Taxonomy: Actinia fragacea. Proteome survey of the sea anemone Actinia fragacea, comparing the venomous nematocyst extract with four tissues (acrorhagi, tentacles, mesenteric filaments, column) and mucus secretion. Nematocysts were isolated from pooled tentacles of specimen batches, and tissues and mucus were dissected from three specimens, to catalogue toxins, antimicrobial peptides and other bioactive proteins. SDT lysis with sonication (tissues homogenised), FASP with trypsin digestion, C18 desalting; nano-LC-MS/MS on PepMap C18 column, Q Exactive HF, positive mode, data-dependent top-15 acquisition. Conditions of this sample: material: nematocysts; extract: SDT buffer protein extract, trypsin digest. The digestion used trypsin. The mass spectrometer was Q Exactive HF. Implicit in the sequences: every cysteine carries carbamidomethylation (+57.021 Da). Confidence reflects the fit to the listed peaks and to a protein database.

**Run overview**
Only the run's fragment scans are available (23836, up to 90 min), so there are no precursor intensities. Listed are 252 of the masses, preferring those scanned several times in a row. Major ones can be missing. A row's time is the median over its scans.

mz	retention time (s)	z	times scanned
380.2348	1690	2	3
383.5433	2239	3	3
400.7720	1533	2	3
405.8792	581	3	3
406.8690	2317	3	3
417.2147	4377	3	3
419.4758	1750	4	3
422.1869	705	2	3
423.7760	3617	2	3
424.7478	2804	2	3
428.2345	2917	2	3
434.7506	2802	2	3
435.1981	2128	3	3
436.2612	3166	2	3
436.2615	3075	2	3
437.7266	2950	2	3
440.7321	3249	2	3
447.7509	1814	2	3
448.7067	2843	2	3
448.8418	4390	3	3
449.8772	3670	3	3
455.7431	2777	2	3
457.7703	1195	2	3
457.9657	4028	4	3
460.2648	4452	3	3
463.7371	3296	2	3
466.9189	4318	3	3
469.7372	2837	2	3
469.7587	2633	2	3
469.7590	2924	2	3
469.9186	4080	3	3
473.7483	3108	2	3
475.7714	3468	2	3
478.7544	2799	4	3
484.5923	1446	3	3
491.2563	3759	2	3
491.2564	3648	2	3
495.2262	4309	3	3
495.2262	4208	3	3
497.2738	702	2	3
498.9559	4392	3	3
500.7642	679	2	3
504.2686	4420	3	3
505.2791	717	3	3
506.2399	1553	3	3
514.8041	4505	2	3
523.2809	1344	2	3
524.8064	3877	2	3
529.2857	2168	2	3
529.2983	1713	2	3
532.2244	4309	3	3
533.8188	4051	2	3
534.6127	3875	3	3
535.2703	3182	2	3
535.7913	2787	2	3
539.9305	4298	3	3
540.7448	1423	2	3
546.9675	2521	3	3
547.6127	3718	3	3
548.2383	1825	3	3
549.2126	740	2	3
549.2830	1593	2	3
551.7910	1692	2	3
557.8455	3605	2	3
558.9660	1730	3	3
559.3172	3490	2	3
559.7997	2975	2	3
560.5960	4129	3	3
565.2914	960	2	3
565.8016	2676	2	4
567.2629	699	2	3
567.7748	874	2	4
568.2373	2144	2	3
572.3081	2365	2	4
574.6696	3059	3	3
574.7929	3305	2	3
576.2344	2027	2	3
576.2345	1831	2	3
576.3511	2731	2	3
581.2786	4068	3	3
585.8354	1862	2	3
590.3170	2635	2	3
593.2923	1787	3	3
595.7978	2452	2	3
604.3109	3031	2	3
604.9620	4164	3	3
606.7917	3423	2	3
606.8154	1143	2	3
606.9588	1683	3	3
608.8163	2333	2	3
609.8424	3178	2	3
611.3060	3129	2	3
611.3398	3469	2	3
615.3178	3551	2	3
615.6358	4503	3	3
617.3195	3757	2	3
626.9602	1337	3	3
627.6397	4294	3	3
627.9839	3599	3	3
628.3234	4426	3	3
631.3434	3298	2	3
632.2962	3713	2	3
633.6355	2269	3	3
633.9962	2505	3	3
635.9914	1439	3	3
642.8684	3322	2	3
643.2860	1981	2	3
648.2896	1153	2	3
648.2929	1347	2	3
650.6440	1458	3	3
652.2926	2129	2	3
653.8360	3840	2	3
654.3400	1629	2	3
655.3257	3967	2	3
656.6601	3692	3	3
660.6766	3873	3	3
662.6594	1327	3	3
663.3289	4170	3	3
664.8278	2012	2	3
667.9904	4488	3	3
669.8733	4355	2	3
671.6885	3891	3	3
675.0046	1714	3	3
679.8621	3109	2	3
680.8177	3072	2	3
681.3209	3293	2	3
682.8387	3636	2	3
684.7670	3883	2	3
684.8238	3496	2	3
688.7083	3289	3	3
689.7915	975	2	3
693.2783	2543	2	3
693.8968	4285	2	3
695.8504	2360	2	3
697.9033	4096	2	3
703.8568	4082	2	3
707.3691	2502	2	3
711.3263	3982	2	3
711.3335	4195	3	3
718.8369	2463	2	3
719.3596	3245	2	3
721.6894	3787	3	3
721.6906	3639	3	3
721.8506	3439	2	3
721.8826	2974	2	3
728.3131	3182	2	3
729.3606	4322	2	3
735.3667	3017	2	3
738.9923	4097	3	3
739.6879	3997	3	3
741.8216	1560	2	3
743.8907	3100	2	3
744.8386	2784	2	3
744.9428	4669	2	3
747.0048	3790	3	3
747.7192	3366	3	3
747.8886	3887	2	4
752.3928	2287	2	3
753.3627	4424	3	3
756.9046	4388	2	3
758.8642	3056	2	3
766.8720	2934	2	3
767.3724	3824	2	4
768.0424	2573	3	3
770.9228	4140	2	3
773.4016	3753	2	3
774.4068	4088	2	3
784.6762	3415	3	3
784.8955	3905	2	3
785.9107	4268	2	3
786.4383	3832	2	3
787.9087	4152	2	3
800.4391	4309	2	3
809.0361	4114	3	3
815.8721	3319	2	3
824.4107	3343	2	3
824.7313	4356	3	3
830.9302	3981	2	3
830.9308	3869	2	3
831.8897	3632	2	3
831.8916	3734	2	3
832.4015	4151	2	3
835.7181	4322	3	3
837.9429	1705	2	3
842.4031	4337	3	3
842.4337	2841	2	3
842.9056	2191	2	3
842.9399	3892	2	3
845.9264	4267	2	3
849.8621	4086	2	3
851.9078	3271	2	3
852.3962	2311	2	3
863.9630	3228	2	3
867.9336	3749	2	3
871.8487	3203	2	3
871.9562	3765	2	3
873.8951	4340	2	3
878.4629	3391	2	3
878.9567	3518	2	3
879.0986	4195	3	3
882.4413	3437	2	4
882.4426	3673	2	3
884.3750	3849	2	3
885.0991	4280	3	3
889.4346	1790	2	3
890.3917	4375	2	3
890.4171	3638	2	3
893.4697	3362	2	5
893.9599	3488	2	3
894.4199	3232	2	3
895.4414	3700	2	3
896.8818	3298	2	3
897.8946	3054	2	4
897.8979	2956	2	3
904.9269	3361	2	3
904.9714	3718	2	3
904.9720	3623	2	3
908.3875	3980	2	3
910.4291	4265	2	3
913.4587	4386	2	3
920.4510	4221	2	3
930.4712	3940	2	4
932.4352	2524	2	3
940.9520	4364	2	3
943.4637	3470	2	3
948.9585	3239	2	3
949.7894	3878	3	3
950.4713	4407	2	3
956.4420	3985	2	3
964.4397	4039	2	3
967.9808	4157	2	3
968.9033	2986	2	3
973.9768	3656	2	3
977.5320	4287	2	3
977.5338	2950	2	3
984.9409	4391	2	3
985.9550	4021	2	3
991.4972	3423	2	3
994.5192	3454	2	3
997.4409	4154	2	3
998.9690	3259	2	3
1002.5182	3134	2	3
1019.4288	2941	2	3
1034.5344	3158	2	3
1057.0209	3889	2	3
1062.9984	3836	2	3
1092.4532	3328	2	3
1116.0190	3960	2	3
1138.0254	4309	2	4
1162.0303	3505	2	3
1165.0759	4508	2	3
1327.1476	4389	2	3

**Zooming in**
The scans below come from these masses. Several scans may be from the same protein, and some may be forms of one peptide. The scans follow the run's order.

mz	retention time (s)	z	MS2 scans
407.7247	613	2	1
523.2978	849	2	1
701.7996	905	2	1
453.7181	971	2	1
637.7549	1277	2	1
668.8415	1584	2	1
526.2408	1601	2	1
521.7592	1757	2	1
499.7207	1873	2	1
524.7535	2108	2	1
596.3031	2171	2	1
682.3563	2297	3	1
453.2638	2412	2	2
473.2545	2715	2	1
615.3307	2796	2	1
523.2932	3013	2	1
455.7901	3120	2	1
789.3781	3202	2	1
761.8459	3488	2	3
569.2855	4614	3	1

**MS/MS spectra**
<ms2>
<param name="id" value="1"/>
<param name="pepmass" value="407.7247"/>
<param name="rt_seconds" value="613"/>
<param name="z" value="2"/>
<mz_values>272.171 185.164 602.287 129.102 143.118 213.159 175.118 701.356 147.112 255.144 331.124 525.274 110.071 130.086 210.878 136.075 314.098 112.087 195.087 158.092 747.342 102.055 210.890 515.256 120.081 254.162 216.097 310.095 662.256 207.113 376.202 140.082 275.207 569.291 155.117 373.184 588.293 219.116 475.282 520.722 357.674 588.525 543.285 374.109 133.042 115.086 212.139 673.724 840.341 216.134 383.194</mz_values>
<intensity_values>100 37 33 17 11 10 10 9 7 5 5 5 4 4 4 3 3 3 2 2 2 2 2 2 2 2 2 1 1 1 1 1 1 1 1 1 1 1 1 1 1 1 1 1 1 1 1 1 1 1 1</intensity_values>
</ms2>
Assigned peaks: 112.09 imm(R-NH3), 158.09 y1-NH3, 175.12 y1, 185.16 a2, 213.16 b2, 216.10 internal-SQ, 254.16 y2-H2O, 255.14 y2-NH3, 272.17 y2, 331.12 internal-SQD, 515.26 y4, 602.29 y5, 701.36 y6
Peptide candidates: {"IVSQDPR": "99%"}
Protein: Succinate--CoA ligase [GDP-forming] subunit beta, mitochondrial (LOC116305138, A0A6P8IUW5, Actinia tenebrosa)

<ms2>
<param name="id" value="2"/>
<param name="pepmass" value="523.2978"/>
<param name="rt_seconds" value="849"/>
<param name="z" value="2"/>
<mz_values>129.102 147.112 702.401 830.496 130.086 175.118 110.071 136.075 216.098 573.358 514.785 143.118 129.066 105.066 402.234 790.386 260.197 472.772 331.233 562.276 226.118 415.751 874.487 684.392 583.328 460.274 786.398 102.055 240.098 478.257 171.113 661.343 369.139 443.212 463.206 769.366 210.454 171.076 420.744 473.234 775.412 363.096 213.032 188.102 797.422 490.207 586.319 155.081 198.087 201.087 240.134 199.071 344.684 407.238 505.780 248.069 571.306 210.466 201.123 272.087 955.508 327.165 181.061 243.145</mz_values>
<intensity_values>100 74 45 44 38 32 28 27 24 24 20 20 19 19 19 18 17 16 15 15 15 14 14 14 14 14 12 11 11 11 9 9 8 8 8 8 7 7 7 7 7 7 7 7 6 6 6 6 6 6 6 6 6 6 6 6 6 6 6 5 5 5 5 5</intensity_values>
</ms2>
Assigned peaks: 102.06 imm(E), 129.10 y1-H2O, 130.09 y1-NH3, 147.11 y1, 188.10 a2, 198.09 b2-H2O, 199.07 b2-NH3, 201.09 internal-EA, 216.10 b2, 243.15 internal-NK, 260.20 y2, 327.17 b3-NH3, 331.23 y3, 407.24 y7-NH3²⁺, 415.75 y7²⁺, 443.21 internal-EIEA, 460.27 y4, 472.77 y8²⁺, 473.23 b4, 514.79 prec-NH3²⁺, 573.36 y5, 586.32 b5, 684.39 y6-H2O, 702.40 y6, 769.37 b7-NH3, 786.40 b7, 830.50 y7
Peptide candidates: {"TNKEIEAIK": "99%"}
Protein: Annexin (LOC116308481, A0A6P8JAL5, Actinia tenebrosa)

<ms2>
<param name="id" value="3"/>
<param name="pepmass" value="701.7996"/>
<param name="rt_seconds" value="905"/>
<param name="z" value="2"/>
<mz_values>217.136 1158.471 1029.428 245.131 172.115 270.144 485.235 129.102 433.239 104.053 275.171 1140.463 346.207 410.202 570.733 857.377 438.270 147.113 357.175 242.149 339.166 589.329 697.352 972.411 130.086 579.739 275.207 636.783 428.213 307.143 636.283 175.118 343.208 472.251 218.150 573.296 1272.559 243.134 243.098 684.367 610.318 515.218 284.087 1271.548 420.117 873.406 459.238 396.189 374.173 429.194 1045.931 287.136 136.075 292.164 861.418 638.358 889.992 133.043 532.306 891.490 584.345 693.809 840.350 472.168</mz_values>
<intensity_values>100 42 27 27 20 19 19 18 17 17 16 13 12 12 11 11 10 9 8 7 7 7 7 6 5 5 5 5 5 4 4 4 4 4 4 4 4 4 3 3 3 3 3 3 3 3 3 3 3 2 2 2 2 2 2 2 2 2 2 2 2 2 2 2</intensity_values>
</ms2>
Assigned peaks: 104.05 imm(M), 129.10 y1-H2O, 130.09 y1-NH3, 133.04 imm(C(cam)), 136.08 imm(Y), 147.11 y1, 217.14 a2, 243.13 internal-IE, 245.13 b2, 275.21 y2, 292.16 internal-YK, 374.17 b3, 420.12 internal-GDCS, 429.19 y7²⁺, 438.27 y3, 515.22 y9²⁺, 570.73 y10-H2O²⁺, 579.74 y10²⁺, 610.32 y5, 636.28 y11²⁺, 636.78 y11²⁺ isotope, 697.35 y6, 840.35 y7-NH3, 857.38 y7, 972.41 y8, 1029.43 y9, 1140.46 y10-H2O, 1158.47 y10, 1271.55 y11, 1272.56 y11 isotope
Peptide candidates: {"MIEGDCSGDYKK": "99%"}
Protein: Annexin (LOC116308481, A0A6P8JAL5, Actinia tenebrosa)

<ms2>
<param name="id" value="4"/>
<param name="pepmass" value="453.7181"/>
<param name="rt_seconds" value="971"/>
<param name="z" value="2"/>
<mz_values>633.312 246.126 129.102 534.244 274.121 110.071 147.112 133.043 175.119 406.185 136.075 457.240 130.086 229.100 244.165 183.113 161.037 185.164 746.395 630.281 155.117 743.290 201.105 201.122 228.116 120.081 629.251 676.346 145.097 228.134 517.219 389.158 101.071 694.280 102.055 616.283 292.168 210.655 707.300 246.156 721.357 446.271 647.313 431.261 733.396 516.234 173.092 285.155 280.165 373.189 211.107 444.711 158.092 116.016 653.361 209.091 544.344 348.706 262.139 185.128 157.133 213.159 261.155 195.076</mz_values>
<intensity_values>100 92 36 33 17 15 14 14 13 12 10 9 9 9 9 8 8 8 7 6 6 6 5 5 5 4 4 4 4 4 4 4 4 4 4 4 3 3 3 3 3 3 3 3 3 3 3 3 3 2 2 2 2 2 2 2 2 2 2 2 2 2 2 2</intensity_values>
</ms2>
Assigned peaks: 101.07 imm(Q), 133.04 a1, 158.09 y1-NH3, 175.12 y1, 185.16 internal-IV-CO, 213.16 internal-IV, 228.13 internal-VQ, 246.13 a2, 246.16 y2, 274.12 b2, 373.19 b3, 389.16 y3-NH3, 406.19 y3, 444.71 prec-H2O²⁺, 516.23 y4-H2O, 517.22 y4-NH3, 534.24 y4, 616.28 y5-NH3, 633.31 y5, 746.40 y6
Peptide candidates: {"CIVQCAR": "99%"}
Protein: Annexin (LOC116308481, A0A6P8JAL5, Actinia tenebrosa)

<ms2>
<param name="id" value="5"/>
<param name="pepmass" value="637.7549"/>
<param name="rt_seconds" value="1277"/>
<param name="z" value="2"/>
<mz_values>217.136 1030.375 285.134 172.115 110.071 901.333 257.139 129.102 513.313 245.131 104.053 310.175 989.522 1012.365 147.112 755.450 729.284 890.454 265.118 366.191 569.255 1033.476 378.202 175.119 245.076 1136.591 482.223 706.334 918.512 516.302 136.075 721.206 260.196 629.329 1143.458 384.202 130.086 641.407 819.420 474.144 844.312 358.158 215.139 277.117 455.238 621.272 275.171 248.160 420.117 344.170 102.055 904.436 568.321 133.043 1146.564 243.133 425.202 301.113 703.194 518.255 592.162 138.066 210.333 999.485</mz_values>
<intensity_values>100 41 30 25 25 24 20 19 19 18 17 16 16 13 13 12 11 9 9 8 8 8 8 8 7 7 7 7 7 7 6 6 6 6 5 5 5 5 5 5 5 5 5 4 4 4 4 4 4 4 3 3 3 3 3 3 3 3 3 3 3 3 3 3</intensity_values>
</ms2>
Relative to scan 3, the neutral mass is about 128.09 Da lighter. The peaks in common include scan 3's b2 and y1. Moved by the same mass: scan 3's y3 to 310.18 (y2 here), y5 to 482.22 (y4 here), y6 to 569.26 (y5 here), y7 to 729.28 (y6 here), y8 to 844.31 (y7 here).
Assigned peaks: 102.06 imm(E), 104.05 imm(M), 129.10 y1-H2O, 130.09 y1-NH3, 133.04 imm(C(cam)), 136.08 imm(Y), 147.11 y1, 215.14 internal-IE-CO, 217.14 a2, 243.13 internal-IE, 245.13 b2, 285.13 y5²⁺, 310.18 y2, 420.12 internal-GDCS, 425.20 y3, 482.22 y4, 569.26 y5, 729.28 y6, 844.31 y7, 901.33 y8, 1012.37 y9-H2O, 1030.38 y9, 1143.46 y10
Peptide candidates: {"MIEGDCSGDYK": "99%"}
Protein: Annexin (LOC116308481, A0A6P8JAL5, Actinia tenebrosa)
Looks chimeric with: HFVALSTNEQK, charge 2, m/z 637.33; its peaks: 275.17 y2, 384.20 b3, 455.24 b4, 518.26 y4, 568.32 b5, 706.33 y6, 819.42 y7, 890.45 y8, 989.52 y9, 999.49 b9, 1136.59 y10

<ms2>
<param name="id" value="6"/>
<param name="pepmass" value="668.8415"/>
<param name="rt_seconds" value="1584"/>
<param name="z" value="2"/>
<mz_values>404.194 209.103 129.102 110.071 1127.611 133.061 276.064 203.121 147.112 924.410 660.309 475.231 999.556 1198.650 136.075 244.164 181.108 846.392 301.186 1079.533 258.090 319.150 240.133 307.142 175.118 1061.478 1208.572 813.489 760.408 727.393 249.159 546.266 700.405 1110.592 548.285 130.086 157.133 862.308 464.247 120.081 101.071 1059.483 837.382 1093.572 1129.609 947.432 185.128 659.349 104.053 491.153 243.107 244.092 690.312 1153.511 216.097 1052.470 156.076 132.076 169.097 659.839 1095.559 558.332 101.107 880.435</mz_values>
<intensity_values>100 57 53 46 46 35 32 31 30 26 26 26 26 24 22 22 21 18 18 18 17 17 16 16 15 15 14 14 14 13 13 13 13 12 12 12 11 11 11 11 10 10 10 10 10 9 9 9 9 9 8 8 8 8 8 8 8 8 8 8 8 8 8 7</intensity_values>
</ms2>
Assigned peaks: 101.07 imm(Q), 101.11 a1, 120.08 imm(F), 129.10 y1-H2O, 130.09 y1-NH3, 147.11 y1, 240.13 b2-H2O, 301.19 a3, 659.84 prec-H2O²⁺, 880.44 y8, 1079.53 y10, 1208.57 y11
Peptide candidates: {"KEAQDLFTAGEK": "90%"}
Protein: Annexin (LOC116308481, A0A6P8JAL5, Actinia tenebrosa)

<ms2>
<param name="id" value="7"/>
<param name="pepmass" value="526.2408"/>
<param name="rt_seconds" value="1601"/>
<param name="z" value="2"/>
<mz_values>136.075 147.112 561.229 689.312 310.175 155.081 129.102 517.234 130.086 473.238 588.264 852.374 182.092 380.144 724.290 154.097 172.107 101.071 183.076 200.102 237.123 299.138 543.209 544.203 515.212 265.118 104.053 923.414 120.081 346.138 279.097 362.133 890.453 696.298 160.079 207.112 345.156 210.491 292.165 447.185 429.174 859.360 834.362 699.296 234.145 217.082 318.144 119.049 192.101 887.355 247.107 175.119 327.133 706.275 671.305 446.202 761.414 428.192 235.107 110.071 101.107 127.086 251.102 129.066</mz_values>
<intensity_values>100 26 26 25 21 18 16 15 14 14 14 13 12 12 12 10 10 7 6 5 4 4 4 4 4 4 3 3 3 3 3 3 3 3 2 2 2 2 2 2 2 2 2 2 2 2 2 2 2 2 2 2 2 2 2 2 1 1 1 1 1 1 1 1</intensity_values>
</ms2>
Assigned peaks: 101.07 a1, 101.11 imm(K), 129.10 y1-H2O, 130.09 y1-NH3, 136.08 imm(Y), 147.11 y1, 172.11 a2, 182.09 b2-H2O, 183.08 b2-NH3, 200.10 b2, 207.11 internal-AY-CO, 217.08 internal-TD, 235.11 internal-AY, 237.12 internal-YT-CO, 247.11 internal-YT-H2O, 251.10 internal-DY-CO, 265.12 internal-YT, 279.10 internal-DY, 292.17 y2-H2O, 299.14 internal-YY-CO, 310.18 y2, 327.13 internal-YY, 345.16 y5²⁺, 346.14 b3-NH3, 362.13 internal-YTD-H2O, 380.14 internal-YTD, 446.20 b4-H2O, 447.19 b4-NH3, 473.24 y3, 517.23 prec-H2O²⁺, 543.21 internal-YTDY, 561.23 b5-H2O, 588.26 y4, 671.31 y5-H2O, 689.31 y5, 724.29 b6-H2O, 834.36 y6-H2O, 852.37 y6, 887.36 b7-H2O, 923.41 y7
Peptide candidates: {"QAYTDYYK": "99%"}
Protein: Annexin (LOC116308481, A0A6P8JAL5, Actinia tenebrosa)

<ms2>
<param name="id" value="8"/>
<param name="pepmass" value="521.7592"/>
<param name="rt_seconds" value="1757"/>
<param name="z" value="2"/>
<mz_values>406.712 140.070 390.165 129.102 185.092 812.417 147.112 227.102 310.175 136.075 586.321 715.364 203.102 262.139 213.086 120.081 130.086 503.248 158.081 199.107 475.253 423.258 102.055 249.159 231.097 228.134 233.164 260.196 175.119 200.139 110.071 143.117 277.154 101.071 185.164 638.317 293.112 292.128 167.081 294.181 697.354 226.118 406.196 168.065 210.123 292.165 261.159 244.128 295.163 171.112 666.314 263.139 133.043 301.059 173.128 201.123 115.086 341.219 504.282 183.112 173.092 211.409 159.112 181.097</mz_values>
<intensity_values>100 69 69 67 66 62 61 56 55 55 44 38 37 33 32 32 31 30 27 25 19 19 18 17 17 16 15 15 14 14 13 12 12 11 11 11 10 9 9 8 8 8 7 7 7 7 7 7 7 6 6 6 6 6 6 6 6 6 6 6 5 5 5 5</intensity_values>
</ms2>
Assigned peaks: 102.06 a1, 129.10 y1-H2O, 130.09 y1-NH3, 136.08 imm(Y), 147.11 y1, 171.11 internal-TP-CO, 181.10 internal-TP-H2O, 199.11 internal-TP, 203.10 a2, 213.09 b2-H2O, 227.10 internal-PE, 231.10 b2, 249.16 internal-YI-CO, 277.15 internal-YI, 292.17 y2-H2O, 293.11 internal-EY, 310.18 y2, 390.17 internal-PEY, 406.20 internal-EYI, 406.71 y6²⁺, 423.26 y3, 503.25 internal-PEYI, 586.32 y4, 666.31 internal-PEYIY, 697.35 y5-H2O, 715.36 y5, 812.42 y6
Peptide candidates: {"ETPEYIYK": "99%"}
Protein: Succinate--CoA ligase [GDP-forming] subunit beta, mitochondrial (LOC116305138, A0A6P8IUW5, Actinia tenebrosa)

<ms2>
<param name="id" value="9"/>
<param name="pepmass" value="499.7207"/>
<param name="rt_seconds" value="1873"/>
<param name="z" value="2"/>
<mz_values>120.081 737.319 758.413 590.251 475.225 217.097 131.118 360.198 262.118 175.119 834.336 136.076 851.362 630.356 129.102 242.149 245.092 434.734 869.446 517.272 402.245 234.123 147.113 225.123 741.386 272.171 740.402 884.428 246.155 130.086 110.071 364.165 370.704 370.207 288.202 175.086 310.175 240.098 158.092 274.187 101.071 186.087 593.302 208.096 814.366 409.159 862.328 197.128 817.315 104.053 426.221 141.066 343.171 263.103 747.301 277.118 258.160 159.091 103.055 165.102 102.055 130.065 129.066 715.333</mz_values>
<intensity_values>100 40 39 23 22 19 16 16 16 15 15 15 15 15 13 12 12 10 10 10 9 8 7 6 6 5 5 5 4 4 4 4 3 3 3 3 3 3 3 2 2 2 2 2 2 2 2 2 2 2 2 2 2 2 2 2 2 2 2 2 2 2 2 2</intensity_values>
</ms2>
Assigned peaks: 120.08 imm(F), 158.09 y1-NH3, 175.12 y1, 186.09 internal-NA, 234.12 a2, 245.09 b2-NH3, 246.16 y2, 262.12 b2, 263.10 internal-FD, 343.17 y3-NH3, 360.20 y3, 475.23 y4, 590.25 y5, 737.32 y6, 834.34 y7-NH3, 851.36 y7
Peptide candidates: {"FNFDDNAR": "99%"}
Protein: Succinate--CoA ligase [GDP-forming] subunit beta, mitochondrial (LOC116305138, A0A6P8IUW5, Actinia tenebrosa)

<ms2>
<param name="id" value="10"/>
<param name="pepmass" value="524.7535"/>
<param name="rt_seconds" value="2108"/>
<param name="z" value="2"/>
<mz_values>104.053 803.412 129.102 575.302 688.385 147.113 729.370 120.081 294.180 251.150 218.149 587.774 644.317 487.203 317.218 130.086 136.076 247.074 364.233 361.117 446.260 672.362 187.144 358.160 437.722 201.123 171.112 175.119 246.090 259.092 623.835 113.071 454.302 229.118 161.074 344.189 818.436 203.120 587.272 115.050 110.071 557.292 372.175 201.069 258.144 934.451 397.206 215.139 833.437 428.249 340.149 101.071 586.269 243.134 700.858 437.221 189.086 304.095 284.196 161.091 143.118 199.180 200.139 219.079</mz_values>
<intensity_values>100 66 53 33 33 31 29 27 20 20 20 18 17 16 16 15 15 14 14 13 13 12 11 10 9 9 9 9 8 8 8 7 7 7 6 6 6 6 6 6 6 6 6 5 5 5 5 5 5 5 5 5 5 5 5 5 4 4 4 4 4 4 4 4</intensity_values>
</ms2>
Assigned peaks: 104.05 imm(M), 115.05 b2, 129.10 y1-H2O, 130.09 y1-NH3, 143.12 internal-VA-CO, 147.11 y1, 171.11 internal-VA, 200.14 y2-H2O, 201.12 y2-NH3, 215.14 internal-IE-CO, 218.15 y2, 219.08 internal-MD-CO, 229.12 internal-DI, 243.13 internal-IE, 246.09 b3, 247.07 internal-MD, 259.09 internal-EE, 304.10 internal-GMD, 317.22 y3, 340.15 internal-DIE-H2O, 358.16 internal-DIE, 361.12 b4, 372.18 internal-IEE, 428.25 y4-H2O, 446.26 y4, 487.20 internal-DIEE, 557.29 y5-H2O, 575.30 y5, 688.39 y6, 803.41 y7, 934.45 y8
Peptide candidates: {"GGMDIEEVAK": "99%"}
Protein: Succinate--CoA ligase [GDP-forming] subunit beta, mitochondrial (LOC116305138, A0A6P8IUW5, Actinia tenebrosa)

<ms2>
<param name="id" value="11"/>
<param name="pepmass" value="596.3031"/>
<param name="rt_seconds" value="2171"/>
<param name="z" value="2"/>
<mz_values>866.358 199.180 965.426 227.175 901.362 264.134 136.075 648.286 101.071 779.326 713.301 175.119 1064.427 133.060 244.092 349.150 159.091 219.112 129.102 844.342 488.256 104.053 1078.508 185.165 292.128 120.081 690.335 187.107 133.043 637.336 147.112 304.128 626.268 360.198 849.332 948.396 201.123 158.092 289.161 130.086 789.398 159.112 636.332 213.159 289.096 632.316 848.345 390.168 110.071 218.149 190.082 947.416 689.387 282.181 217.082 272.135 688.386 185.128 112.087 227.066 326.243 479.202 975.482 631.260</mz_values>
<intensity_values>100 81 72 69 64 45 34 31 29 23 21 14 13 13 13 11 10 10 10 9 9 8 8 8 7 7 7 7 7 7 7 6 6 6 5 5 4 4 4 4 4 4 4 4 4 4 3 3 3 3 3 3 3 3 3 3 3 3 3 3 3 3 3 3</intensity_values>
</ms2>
Assigned peaks: 101.07 imm(Q), 104.05 imm(M), 112.09 imm(R-NH3), 133.04 imm(C(cam)), 158.09 y1-NH3, 159.11 internal-VS-CO, 175.12 y1, 185.17 internal-LV-CO, 187.11 internal-VS, 199.18 a2, 213.16 internal-LV, 227.18 b2, 272.14 y2-NH3, 289.10 internal-CQ, 289.16 y2, 326.24 b3, 360.20 y3, 390.17 y6²⁺, 488.26 y4, 631.26 y5-NH3, 648.29 y5, 779.33 y6, 848.35 y7-H2O, 849.33 y7-NH3, 866.36 y7, 947.42 y8-H2O, 948.40 y8-NH3, 965.43 y8, 1078.51 y9
Peptide candidates: {"LLVSMCQANR": "99%"}
Protein: Annexin (LOC116308481, A0A6P8JAL5, Actinia tenebrosa)

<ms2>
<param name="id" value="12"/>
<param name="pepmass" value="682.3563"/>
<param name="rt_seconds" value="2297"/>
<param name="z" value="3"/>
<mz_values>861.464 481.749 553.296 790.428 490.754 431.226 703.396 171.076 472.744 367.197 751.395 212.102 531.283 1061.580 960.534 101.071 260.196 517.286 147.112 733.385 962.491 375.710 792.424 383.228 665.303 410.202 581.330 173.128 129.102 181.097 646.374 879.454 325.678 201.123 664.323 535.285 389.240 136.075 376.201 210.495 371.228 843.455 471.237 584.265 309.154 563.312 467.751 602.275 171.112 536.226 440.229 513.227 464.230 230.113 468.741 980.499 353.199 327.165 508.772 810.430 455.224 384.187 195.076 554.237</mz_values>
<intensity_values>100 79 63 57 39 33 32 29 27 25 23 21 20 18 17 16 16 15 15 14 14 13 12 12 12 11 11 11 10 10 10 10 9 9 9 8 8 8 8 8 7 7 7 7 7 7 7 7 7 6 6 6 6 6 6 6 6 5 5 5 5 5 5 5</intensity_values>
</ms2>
Assigned peaks: none made
Peptide candidates: none found

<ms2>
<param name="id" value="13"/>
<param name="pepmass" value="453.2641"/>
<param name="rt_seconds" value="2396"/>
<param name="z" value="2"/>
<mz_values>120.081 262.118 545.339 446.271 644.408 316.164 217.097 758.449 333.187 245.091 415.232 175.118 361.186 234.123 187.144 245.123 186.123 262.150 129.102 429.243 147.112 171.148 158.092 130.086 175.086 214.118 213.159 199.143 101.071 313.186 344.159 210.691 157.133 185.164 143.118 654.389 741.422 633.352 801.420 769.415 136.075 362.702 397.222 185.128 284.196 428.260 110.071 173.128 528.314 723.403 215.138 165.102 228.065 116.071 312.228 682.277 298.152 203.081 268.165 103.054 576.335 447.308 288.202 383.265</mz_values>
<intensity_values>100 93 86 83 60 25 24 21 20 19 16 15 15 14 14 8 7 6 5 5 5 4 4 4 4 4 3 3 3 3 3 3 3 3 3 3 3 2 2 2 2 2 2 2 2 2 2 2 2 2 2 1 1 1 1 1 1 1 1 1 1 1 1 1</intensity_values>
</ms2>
Assigned peaks: 120.08 imm(F), 157.13 internal-LA-CO, 158.09 y1-NH3, 171.15 internal-VV-CO, 175.12 y1, 185.13 internal-LA, 185.16 internal-VL-CO, 186.12 internal-NV-CO, 199.14 internal-VV, 213.16 internal-VL, 214.12 internal-NV, 234.12 a2, 245.09 b2-NH3, 245.12 y2-NH3, 262.12 b2, 262.15 y2, 284.20 internal-VLA, 312.23 internal-VVL, 313.19 internal-NVV, 316.16 y3-NH3, 333.19 y3, 344.16 b3-NH3, 361.19 b3, 383.27 internal-VVLA, 428.26 y4-H2O, 429.24 y4-NH3, 446.27 y4, 528.31 y5-NH3, 545.34 y5, 644.41 y6, 741.42 y7-NH3, 758.45 y7
Peptide candidates: {"FNVVLASR": "99%"}
Protein: Annexin (LOC116308481, A0A6P8JAL5, Actinia tenebrosa)

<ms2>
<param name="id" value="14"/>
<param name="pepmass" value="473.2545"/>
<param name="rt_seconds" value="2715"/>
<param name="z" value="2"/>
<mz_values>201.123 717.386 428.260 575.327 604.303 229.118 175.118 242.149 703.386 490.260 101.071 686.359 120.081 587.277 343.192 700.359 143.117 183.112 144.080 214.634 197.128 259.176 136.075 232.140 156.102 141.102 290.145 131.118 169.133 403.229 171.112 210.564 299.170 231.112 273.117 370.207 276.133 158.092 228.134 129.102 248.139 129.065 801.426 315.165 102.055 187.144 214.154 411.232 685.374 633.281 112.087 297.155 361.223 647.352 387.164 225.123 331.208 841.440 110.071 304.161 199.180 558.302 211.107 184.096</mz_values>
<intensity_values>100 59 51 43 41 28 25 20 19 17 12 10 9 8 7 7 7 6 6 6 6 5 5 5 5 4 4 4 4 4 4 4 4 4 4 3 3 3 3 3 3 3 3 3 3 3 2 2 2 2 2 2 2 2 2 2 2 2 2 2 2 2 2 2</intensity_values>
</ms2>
Assigned peaks: 112.09 imm(R-NH3), 158.09 y1-NH3, 175.12 y1, 201.12 a2, 211.11 b2-H2O, 228.13 internal-LN, 229.12 b2, 273.12 y2-NH3, 290.15 y2, 297.16 internal-LNS-H2O, 315.17 internal-LNS, 403.23 y3, 490.26 y4, 587.28 y5-NH3, 604.30 y5, 700.36 y6-NH3, 717.39 y6
Peptide candidates: {"DILNSIDR": "99%"}
Protein: Annexin (LOC116308481, A0A6P8JAL5, Actinia tenebrosa)

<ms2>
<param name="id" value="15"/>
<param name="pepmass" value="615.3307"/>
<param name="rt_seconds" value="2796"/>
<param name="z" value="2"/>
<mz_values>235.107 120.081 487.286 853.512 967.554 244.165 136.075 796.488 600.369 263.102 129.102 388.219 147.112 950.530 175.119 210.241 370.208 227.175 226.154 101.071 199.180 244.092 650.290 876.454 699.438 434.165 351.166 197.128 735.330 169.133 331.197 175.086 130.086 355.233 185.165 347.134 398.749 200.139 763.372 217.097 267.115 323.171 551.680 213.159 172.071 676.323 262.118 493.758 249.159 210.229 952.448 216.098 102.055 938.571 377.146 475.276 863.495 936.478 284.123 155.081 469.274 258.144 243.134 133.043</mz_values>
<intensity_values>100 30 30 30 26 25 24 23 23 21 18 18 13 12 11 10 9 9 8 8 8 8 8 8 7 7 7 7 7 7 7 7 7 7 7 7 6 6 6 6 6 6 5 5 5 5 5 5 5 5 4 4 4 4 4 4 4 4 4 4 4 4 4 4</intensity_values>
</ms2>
Assigned peaks: 120.08 imm(F), 129.10 y1-H2O, 130.09 y1-NH3, 147.11 y1, 155.08 internal-GP, 169.13 internal-PV-CO, 172.07 internal-NG, 185.17 internal-VI-CO, 197.13 internal-PV, 213.16 internal-VI, 226.15 y2-H2O, 235.11 a2, 244.17 y2, 262.12 internal-FN, 263.10 b2, 331.20 y3, 370.21 y4-H2O, 377.15 b3, 388.22 y4, 398.75 y8²⁺, 434.17 b4, 469.27 y5-H2O, 475.28 y10-H2O²⁺, 487.29 y5, 600.37 y6, 699.44 y7, 796.49 y8, 853.51 y9, 950.53 y10-NH3, 967.55 y10
Peptide candidates: {"DFNGPVIVGSPK": "99%"}
Protein: Succinate--CoA ligase [GDP-forming] subunit beta, mitochondrial (LOC116305138, A0A6P8IUW5, Actinia tenebrosa)

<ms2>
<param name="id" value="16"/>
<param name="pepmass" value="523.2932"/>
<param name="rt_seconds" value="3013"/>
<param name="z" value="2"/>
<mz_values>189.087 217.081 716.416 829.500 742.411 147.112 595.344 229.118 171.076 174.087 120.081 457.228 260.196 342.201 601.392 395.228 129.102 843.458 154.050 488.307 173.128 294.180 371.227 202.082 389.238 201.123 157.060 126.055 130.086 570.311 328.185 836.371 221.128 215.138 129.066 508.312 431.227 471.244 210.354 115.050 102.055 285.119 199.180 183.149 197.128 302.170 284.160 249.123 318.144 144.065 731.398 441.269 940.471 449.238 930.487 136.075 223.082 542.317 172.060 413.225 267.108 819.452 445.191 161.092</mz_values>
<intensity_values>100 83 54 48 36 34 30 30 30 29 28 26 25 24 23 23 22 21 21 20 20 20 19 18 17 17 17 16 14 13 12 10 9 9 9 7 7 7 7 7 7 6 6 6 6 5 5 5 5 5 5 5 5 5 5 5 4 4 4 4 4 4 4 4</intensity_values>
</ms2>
Assigned peaks: 102.06 imm(E), 129.10 y1-H2O, 130.09 y1-NH3, 147.11 y1, 189.09 a2, 201.12 internal-ID-CO, 217.08 b2, 229.12 internal-ID, 260.20 y2, 302.17 a3, 328.19 internal-DLV, 342.20 internal-IDL, 371.23 y3-H2O, 389.24 y3, 441.27 internal-IDLV, 445.19 b4, 457.23 internal-DLVE, 471.24 internal-EIDL, 488.31 y4, 601.39 y5, 716.42 y6, 829.50 y7
Peptide candidates: {"SEIDLVEIK": "98%"}
Protein: Annexin (LOC116308481, A0A6P8JAL5, Actinia tenebrosa)

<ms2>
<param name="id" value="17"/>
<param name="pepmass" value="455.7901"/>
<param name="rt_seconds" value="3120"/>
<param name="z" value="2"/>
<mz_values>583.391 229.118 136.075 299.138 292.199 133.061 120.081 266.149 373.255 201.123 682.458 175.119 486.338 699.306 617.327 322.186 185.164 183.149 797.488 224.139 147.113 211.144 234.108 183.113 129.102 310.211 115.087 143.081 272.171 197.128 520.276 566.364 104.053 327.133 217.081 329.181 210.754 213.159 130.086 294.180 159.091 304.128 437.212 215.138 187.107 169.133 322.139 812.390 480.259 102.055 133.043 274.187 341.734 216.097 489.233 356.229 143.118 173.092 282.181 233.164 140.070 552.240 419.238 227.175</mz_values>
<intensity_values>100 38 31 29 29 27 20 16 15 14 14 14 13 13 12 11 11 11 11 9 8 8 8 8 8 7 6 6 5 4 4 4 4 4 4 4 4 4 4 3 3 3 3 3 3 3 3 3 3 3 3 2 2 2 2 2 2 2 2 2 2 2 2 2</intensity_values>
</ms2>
Assigned peaks: 169.13 internal-VP-CO, 175.12 y1, 183.15 internal-PI-CO, 185.16 internal-IV-CO, 197.13 internal-VP, 201.12 a2, 211.14 internal-PI, 213.16 internal-IV, 229.12 b2, 274.19 y2, 292.20 y5²⁺, 310.21 internal-VPI, 341.73 y6²⁺, 356.23 y3-NH3, 373.26 y3, 486.34 y4, 566.36 y5-NH3, 583.39 y5, 682.46 y6, 797.49 y7
Peptide candidates: {"LDVPIVVR": "99%"}
Protein: Succinate--CoA ligase [GDP-forming] subunit beta, mitochondrial (LOC116305138, A0A6P8IUW5, Actinia tenebrosa)

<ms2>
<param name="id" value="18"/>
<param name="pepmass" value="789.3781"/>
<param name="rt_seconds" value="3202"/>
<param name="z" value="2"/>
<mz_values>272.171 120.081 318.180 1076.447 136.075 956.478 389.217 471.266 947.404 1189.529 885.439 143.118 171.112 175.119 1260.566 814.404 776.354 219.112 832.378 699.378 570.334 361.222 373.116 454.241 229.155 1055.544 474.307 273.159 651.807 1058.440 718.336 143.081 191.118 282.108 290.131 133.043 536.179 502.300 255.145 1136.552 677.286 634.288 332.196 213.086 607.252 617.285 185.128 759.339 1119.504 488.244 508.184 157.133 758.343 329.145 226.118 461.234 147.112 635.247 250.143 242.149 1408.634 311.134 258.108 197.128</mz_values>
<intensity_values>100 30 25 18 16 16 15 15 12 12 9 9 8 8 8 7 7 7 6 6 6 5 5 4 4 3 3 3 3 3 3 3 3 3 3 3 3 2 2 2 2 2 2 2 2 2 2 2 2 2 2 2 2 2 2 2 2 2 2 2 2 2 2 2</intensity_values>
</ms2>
Assigned peaks: 120.08 imm(F), 143.12 a2, 157.13 internal-AL-CO, 171.11 b2, 175.12 y1, 185.13 internal-AL, 191.12 internal-FA-CO, 213.09 internal-DP, 219.11 internal-FA, 255.15 y2-NH3, 272.17 y2, 318.18 b3, 332.20 internal-IFA, 361.22 a4, 389.22 b4, 474.31 a5, 488.24 y4, 502.30 b5, 617.29 y5, 718.34 y6, 832.38 y7, 947.40 y8, 1058.44 y9-H2O, 1076.45 y9, 1189.53 y10, 1260.57 y11
Peptide candidates: {"GIFALEDNTETDPR": "99%"}
Protein: Succinate--CoA ligase [GDP-forming] subunit beta, mitochondrial (LOC116305138, A0A6P8IUW5, Actinia tenebrosa)

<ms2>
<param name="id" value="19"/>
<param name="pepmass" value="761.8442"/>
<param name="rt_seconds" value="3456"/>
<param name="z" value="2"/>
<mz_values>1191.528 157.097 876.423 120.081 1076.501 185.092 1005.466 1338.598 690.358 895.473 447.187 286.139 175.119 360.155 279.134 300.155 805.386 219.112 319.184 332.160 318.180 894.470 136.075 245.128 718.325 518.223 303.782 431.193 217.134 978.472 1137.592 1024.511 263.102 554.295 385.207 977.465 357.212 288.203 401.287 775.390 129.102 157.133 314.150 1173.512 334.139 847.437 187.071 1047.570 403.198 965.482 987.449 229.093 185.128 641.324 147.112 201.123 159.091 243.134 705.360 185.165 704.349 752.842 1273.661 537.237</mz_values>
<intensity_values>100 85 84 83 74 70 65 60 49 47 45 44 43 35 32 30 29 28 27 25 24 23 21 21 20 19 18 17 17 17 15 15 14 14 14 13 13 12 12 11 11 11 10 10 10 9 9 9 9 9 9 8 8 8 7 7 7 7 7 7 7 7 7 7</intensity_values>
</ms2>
Assigned peaks: 120.08 imm(F), 157.10 a2, 175.12 y1, 185.09 b2, 187.07 internal-DA, 217.13 internal-PF-CO, 243.13 internal-EL, 245.13 internal-PF, 263.10 internal-FD, 288.20 y2, 314.15 b3-H2O, 332.16 b3, 334.14 internal-FDA, 360.16 internal-PFD, 401.29 y3, 403.20 y6²⁺, 431.19 internal-PFDA, 447.19 b4, 518.22 b5, 690.36 y5, 718.33 y12²⁺, 752.84 prec-H2O²⁺, 805.39 y6, 876.42 y7, 987.45 y8-H2O, 1005.47 y8, 1076.50 y9, 1173.51 y10-H2O, 1191.53 y10, 1338.60 y11
Peptide candidates: {"SPFDAEADCELLR": "99%"}
Protein: Annexin (LOC116308481, A0A6P8JAL5, Actinia tenebrosa)

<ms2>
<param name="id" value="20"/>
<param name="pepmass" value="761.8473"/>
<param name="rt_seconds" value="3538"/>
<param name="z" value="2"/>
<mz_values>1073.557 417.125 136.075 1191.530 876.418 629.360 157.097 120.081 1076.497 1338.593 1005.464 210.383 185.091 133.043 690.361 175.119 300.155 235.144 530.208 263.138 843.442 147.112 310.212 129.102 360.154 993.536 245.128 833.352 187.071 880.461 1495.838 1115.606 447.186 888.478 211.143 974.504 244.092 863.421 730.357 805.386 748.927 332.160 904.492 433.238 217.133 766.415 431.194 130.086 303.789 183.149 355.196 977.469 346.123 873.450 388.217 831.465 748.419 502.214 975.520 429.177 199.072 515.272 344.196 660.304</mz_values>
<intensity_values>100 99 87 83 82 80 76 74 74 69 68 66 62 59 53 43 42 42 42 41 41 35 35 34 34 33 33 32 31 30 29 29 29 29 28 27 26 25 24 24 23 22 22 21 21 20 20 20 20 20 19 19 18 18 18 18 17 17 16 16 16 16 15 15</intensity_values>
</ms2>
The same precursor as scan 19. Recurring here: scan 19's y1, y5, y6, y7, y8, y9, y10 and y11.
Assigned peaks: 120.08 imm(F), 133.04 imm(C(cam)), 157.10 a2, 175.12 y1, 185.09 b2, 332.16 b3, 360.15 internal-PFD, 429.18 b4-H2O, 431.19 internal-PFDA, 447.19 b4, 690.36 y5, 805.39 y6, 876.42 y7, 1005.46 y8, 1076.50 y9, 1191.53 y10, 1338.59 y11
Peptide candidates: {"SPFDAEADCELLR": "99%"}
Protein: Annexin (LOC116308481, A0A6P8JAL5, Actinia tenebrosa)

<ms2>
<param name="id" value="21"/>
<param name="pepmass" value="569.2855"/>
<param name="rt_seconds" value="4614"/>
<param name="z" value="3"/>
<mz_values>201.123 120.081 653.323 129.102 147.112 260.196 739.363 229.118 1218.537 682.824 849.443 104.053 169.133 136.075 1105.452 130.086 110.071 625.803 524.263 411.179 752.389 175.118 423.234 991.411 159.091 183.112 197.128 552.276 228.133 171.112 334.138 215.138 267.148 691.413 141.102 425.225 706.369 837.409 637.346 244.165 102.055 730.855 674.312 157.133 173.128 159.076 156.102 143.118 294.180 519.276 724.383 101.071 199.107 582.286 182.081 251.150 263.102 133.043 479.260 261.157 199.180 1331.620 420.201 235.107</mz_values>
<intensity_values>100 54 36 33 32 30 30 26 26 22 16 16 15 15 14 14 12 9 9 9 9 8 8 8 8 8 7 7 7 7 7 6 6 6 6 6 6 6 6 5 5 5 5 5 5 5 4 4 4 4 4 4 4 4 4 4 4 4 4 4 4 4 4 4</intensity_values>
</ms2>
Assigned peaks: 102.06 imm(E), 104.05 imm(M), 129.10 y1-H2O, 130.09 y1-NH3, 147.11 y1, 201.12 a2, 229.12 b2, 260.20 y2, 519.28 y5, 582.29 y10²⁺, 625.80 y11²⁺, 674.31 y12-NH3²⁺, 682.82 y12²⁺, 730.86 y13-NH3²⁺, 739.36 y13²⁺, 1331.62 b12
Peptide candidates: {"DILNSIDREMSGDLK": "99%"}
Protein: Annexin (LOC116308481, A0A6P8JAL5, Actinia tenebrosa)
Looks chimeric with: ICHLLSMPVTEFTR, charge 3, m/z 568.63; its peaks: 175.12 y1, 411.18 b3, 423.23 y3, 524.26 b4, 552.28 y4, 637.35 b5, 653.32 y5, 724.38 b6, 752.39 y6, 849.44 y7

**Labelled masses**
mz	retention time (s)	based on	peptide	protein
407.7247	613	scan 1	IVSQDPR	Succinate--CoA ligase [GDP-forming] subunit beta, mitochondrial (A0A6P8IUW5)
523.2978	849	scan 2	TNKEIEAIK	Annexin (A0A6P8JAL5)
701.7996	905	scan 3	MIEGDCSGDYKK	Annexin (A0A6P8JAL5)
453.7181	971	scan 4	CIVQCAR	Annexin (A0A6P8JAL5)
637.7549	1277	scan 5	MIEGDCSGDYK	Annexin (A0A6P8JAL5)
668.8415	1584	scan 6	KEAQDLFTAGEK	Annexin (A0A6P8JAL5)
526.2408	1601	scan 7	QAYTDYYK	Annexin (A0A6P8JAL5)
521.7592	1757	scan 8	ETPEYIYK	Succinate--CoA ligase [GDP-forming] subunit beta, mitochondrial (A0A6P8IUW5)
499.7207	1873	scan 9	FNFDDNAR	Succinate--CoA ligase [GDP-forming] subunit beta, mitochondrial (A0A6P8IUW5)
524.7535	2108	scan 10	GGMDIEEVAK	Succinate--CoA ligase [GDP-forming] subunit beta, mitochondrial (A0A6P8IUW5)
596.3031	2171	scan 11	LLVSMCQANR	Annexin (A0A6P8JAL5)
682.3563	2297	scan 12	unknown	-
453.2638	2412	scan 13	FNVVLASR	Annexin (A0A6P8JAL5)
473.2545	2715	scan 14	DILNSIDR	Annexin (A0A6P8JAL5)
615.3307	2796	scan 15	DFNGPVIVGSPK	Succinate--CoA ligase [GDP-forming] subunit beta, mitochondrial (A0A6P8IUW5)
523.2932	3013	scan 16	SEIDLVEIK	Annexin (A0A6P8JAL5)
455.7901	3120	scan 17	LDVPIVVR	Succinate--CoA ligase [GDP-forming] subunit beta, mitochondrial (A0A6P8IUW5)
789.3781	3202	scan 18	GIFALEDNTETDPR	Succinate--CoA ligase [GDP-forming] subunit beta, mitochondrial (A0A6P8IUW5)
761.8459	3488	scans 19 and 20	SPFDAEADCELLR	Annexin (A0A6P8JAL5)
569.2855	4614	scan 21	DILNSIDREMSGDLK	Annexin (A0A6P8JAL5)

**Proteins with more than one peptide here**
- Scans 1, 8, 9, 10, 15, 17 and 18: 7 peptides of Succinate--CoA ligase [GDP-forming] subunit beta, mitochondrial (LOC116305138, A0A6P8IUW5, Actinia tenebrosa). These scans cover residues 165-194, 264-271, 276-289, 352-358 and 389-396 of its 435 residues.
- Scans 2, 3, 4, 5, 6, 7, 11, 13, 14, 16, 19, 20 and 21: 12 peptides of Annexin (LOC116308481, A0A6P8JAL5, Actinia tenebrosa). These scans cover residues 225-237, 330-346, 364-373, 386-397, 406-413, 432-446, 451-457, 489-497 and 511-522 of its 531 residues.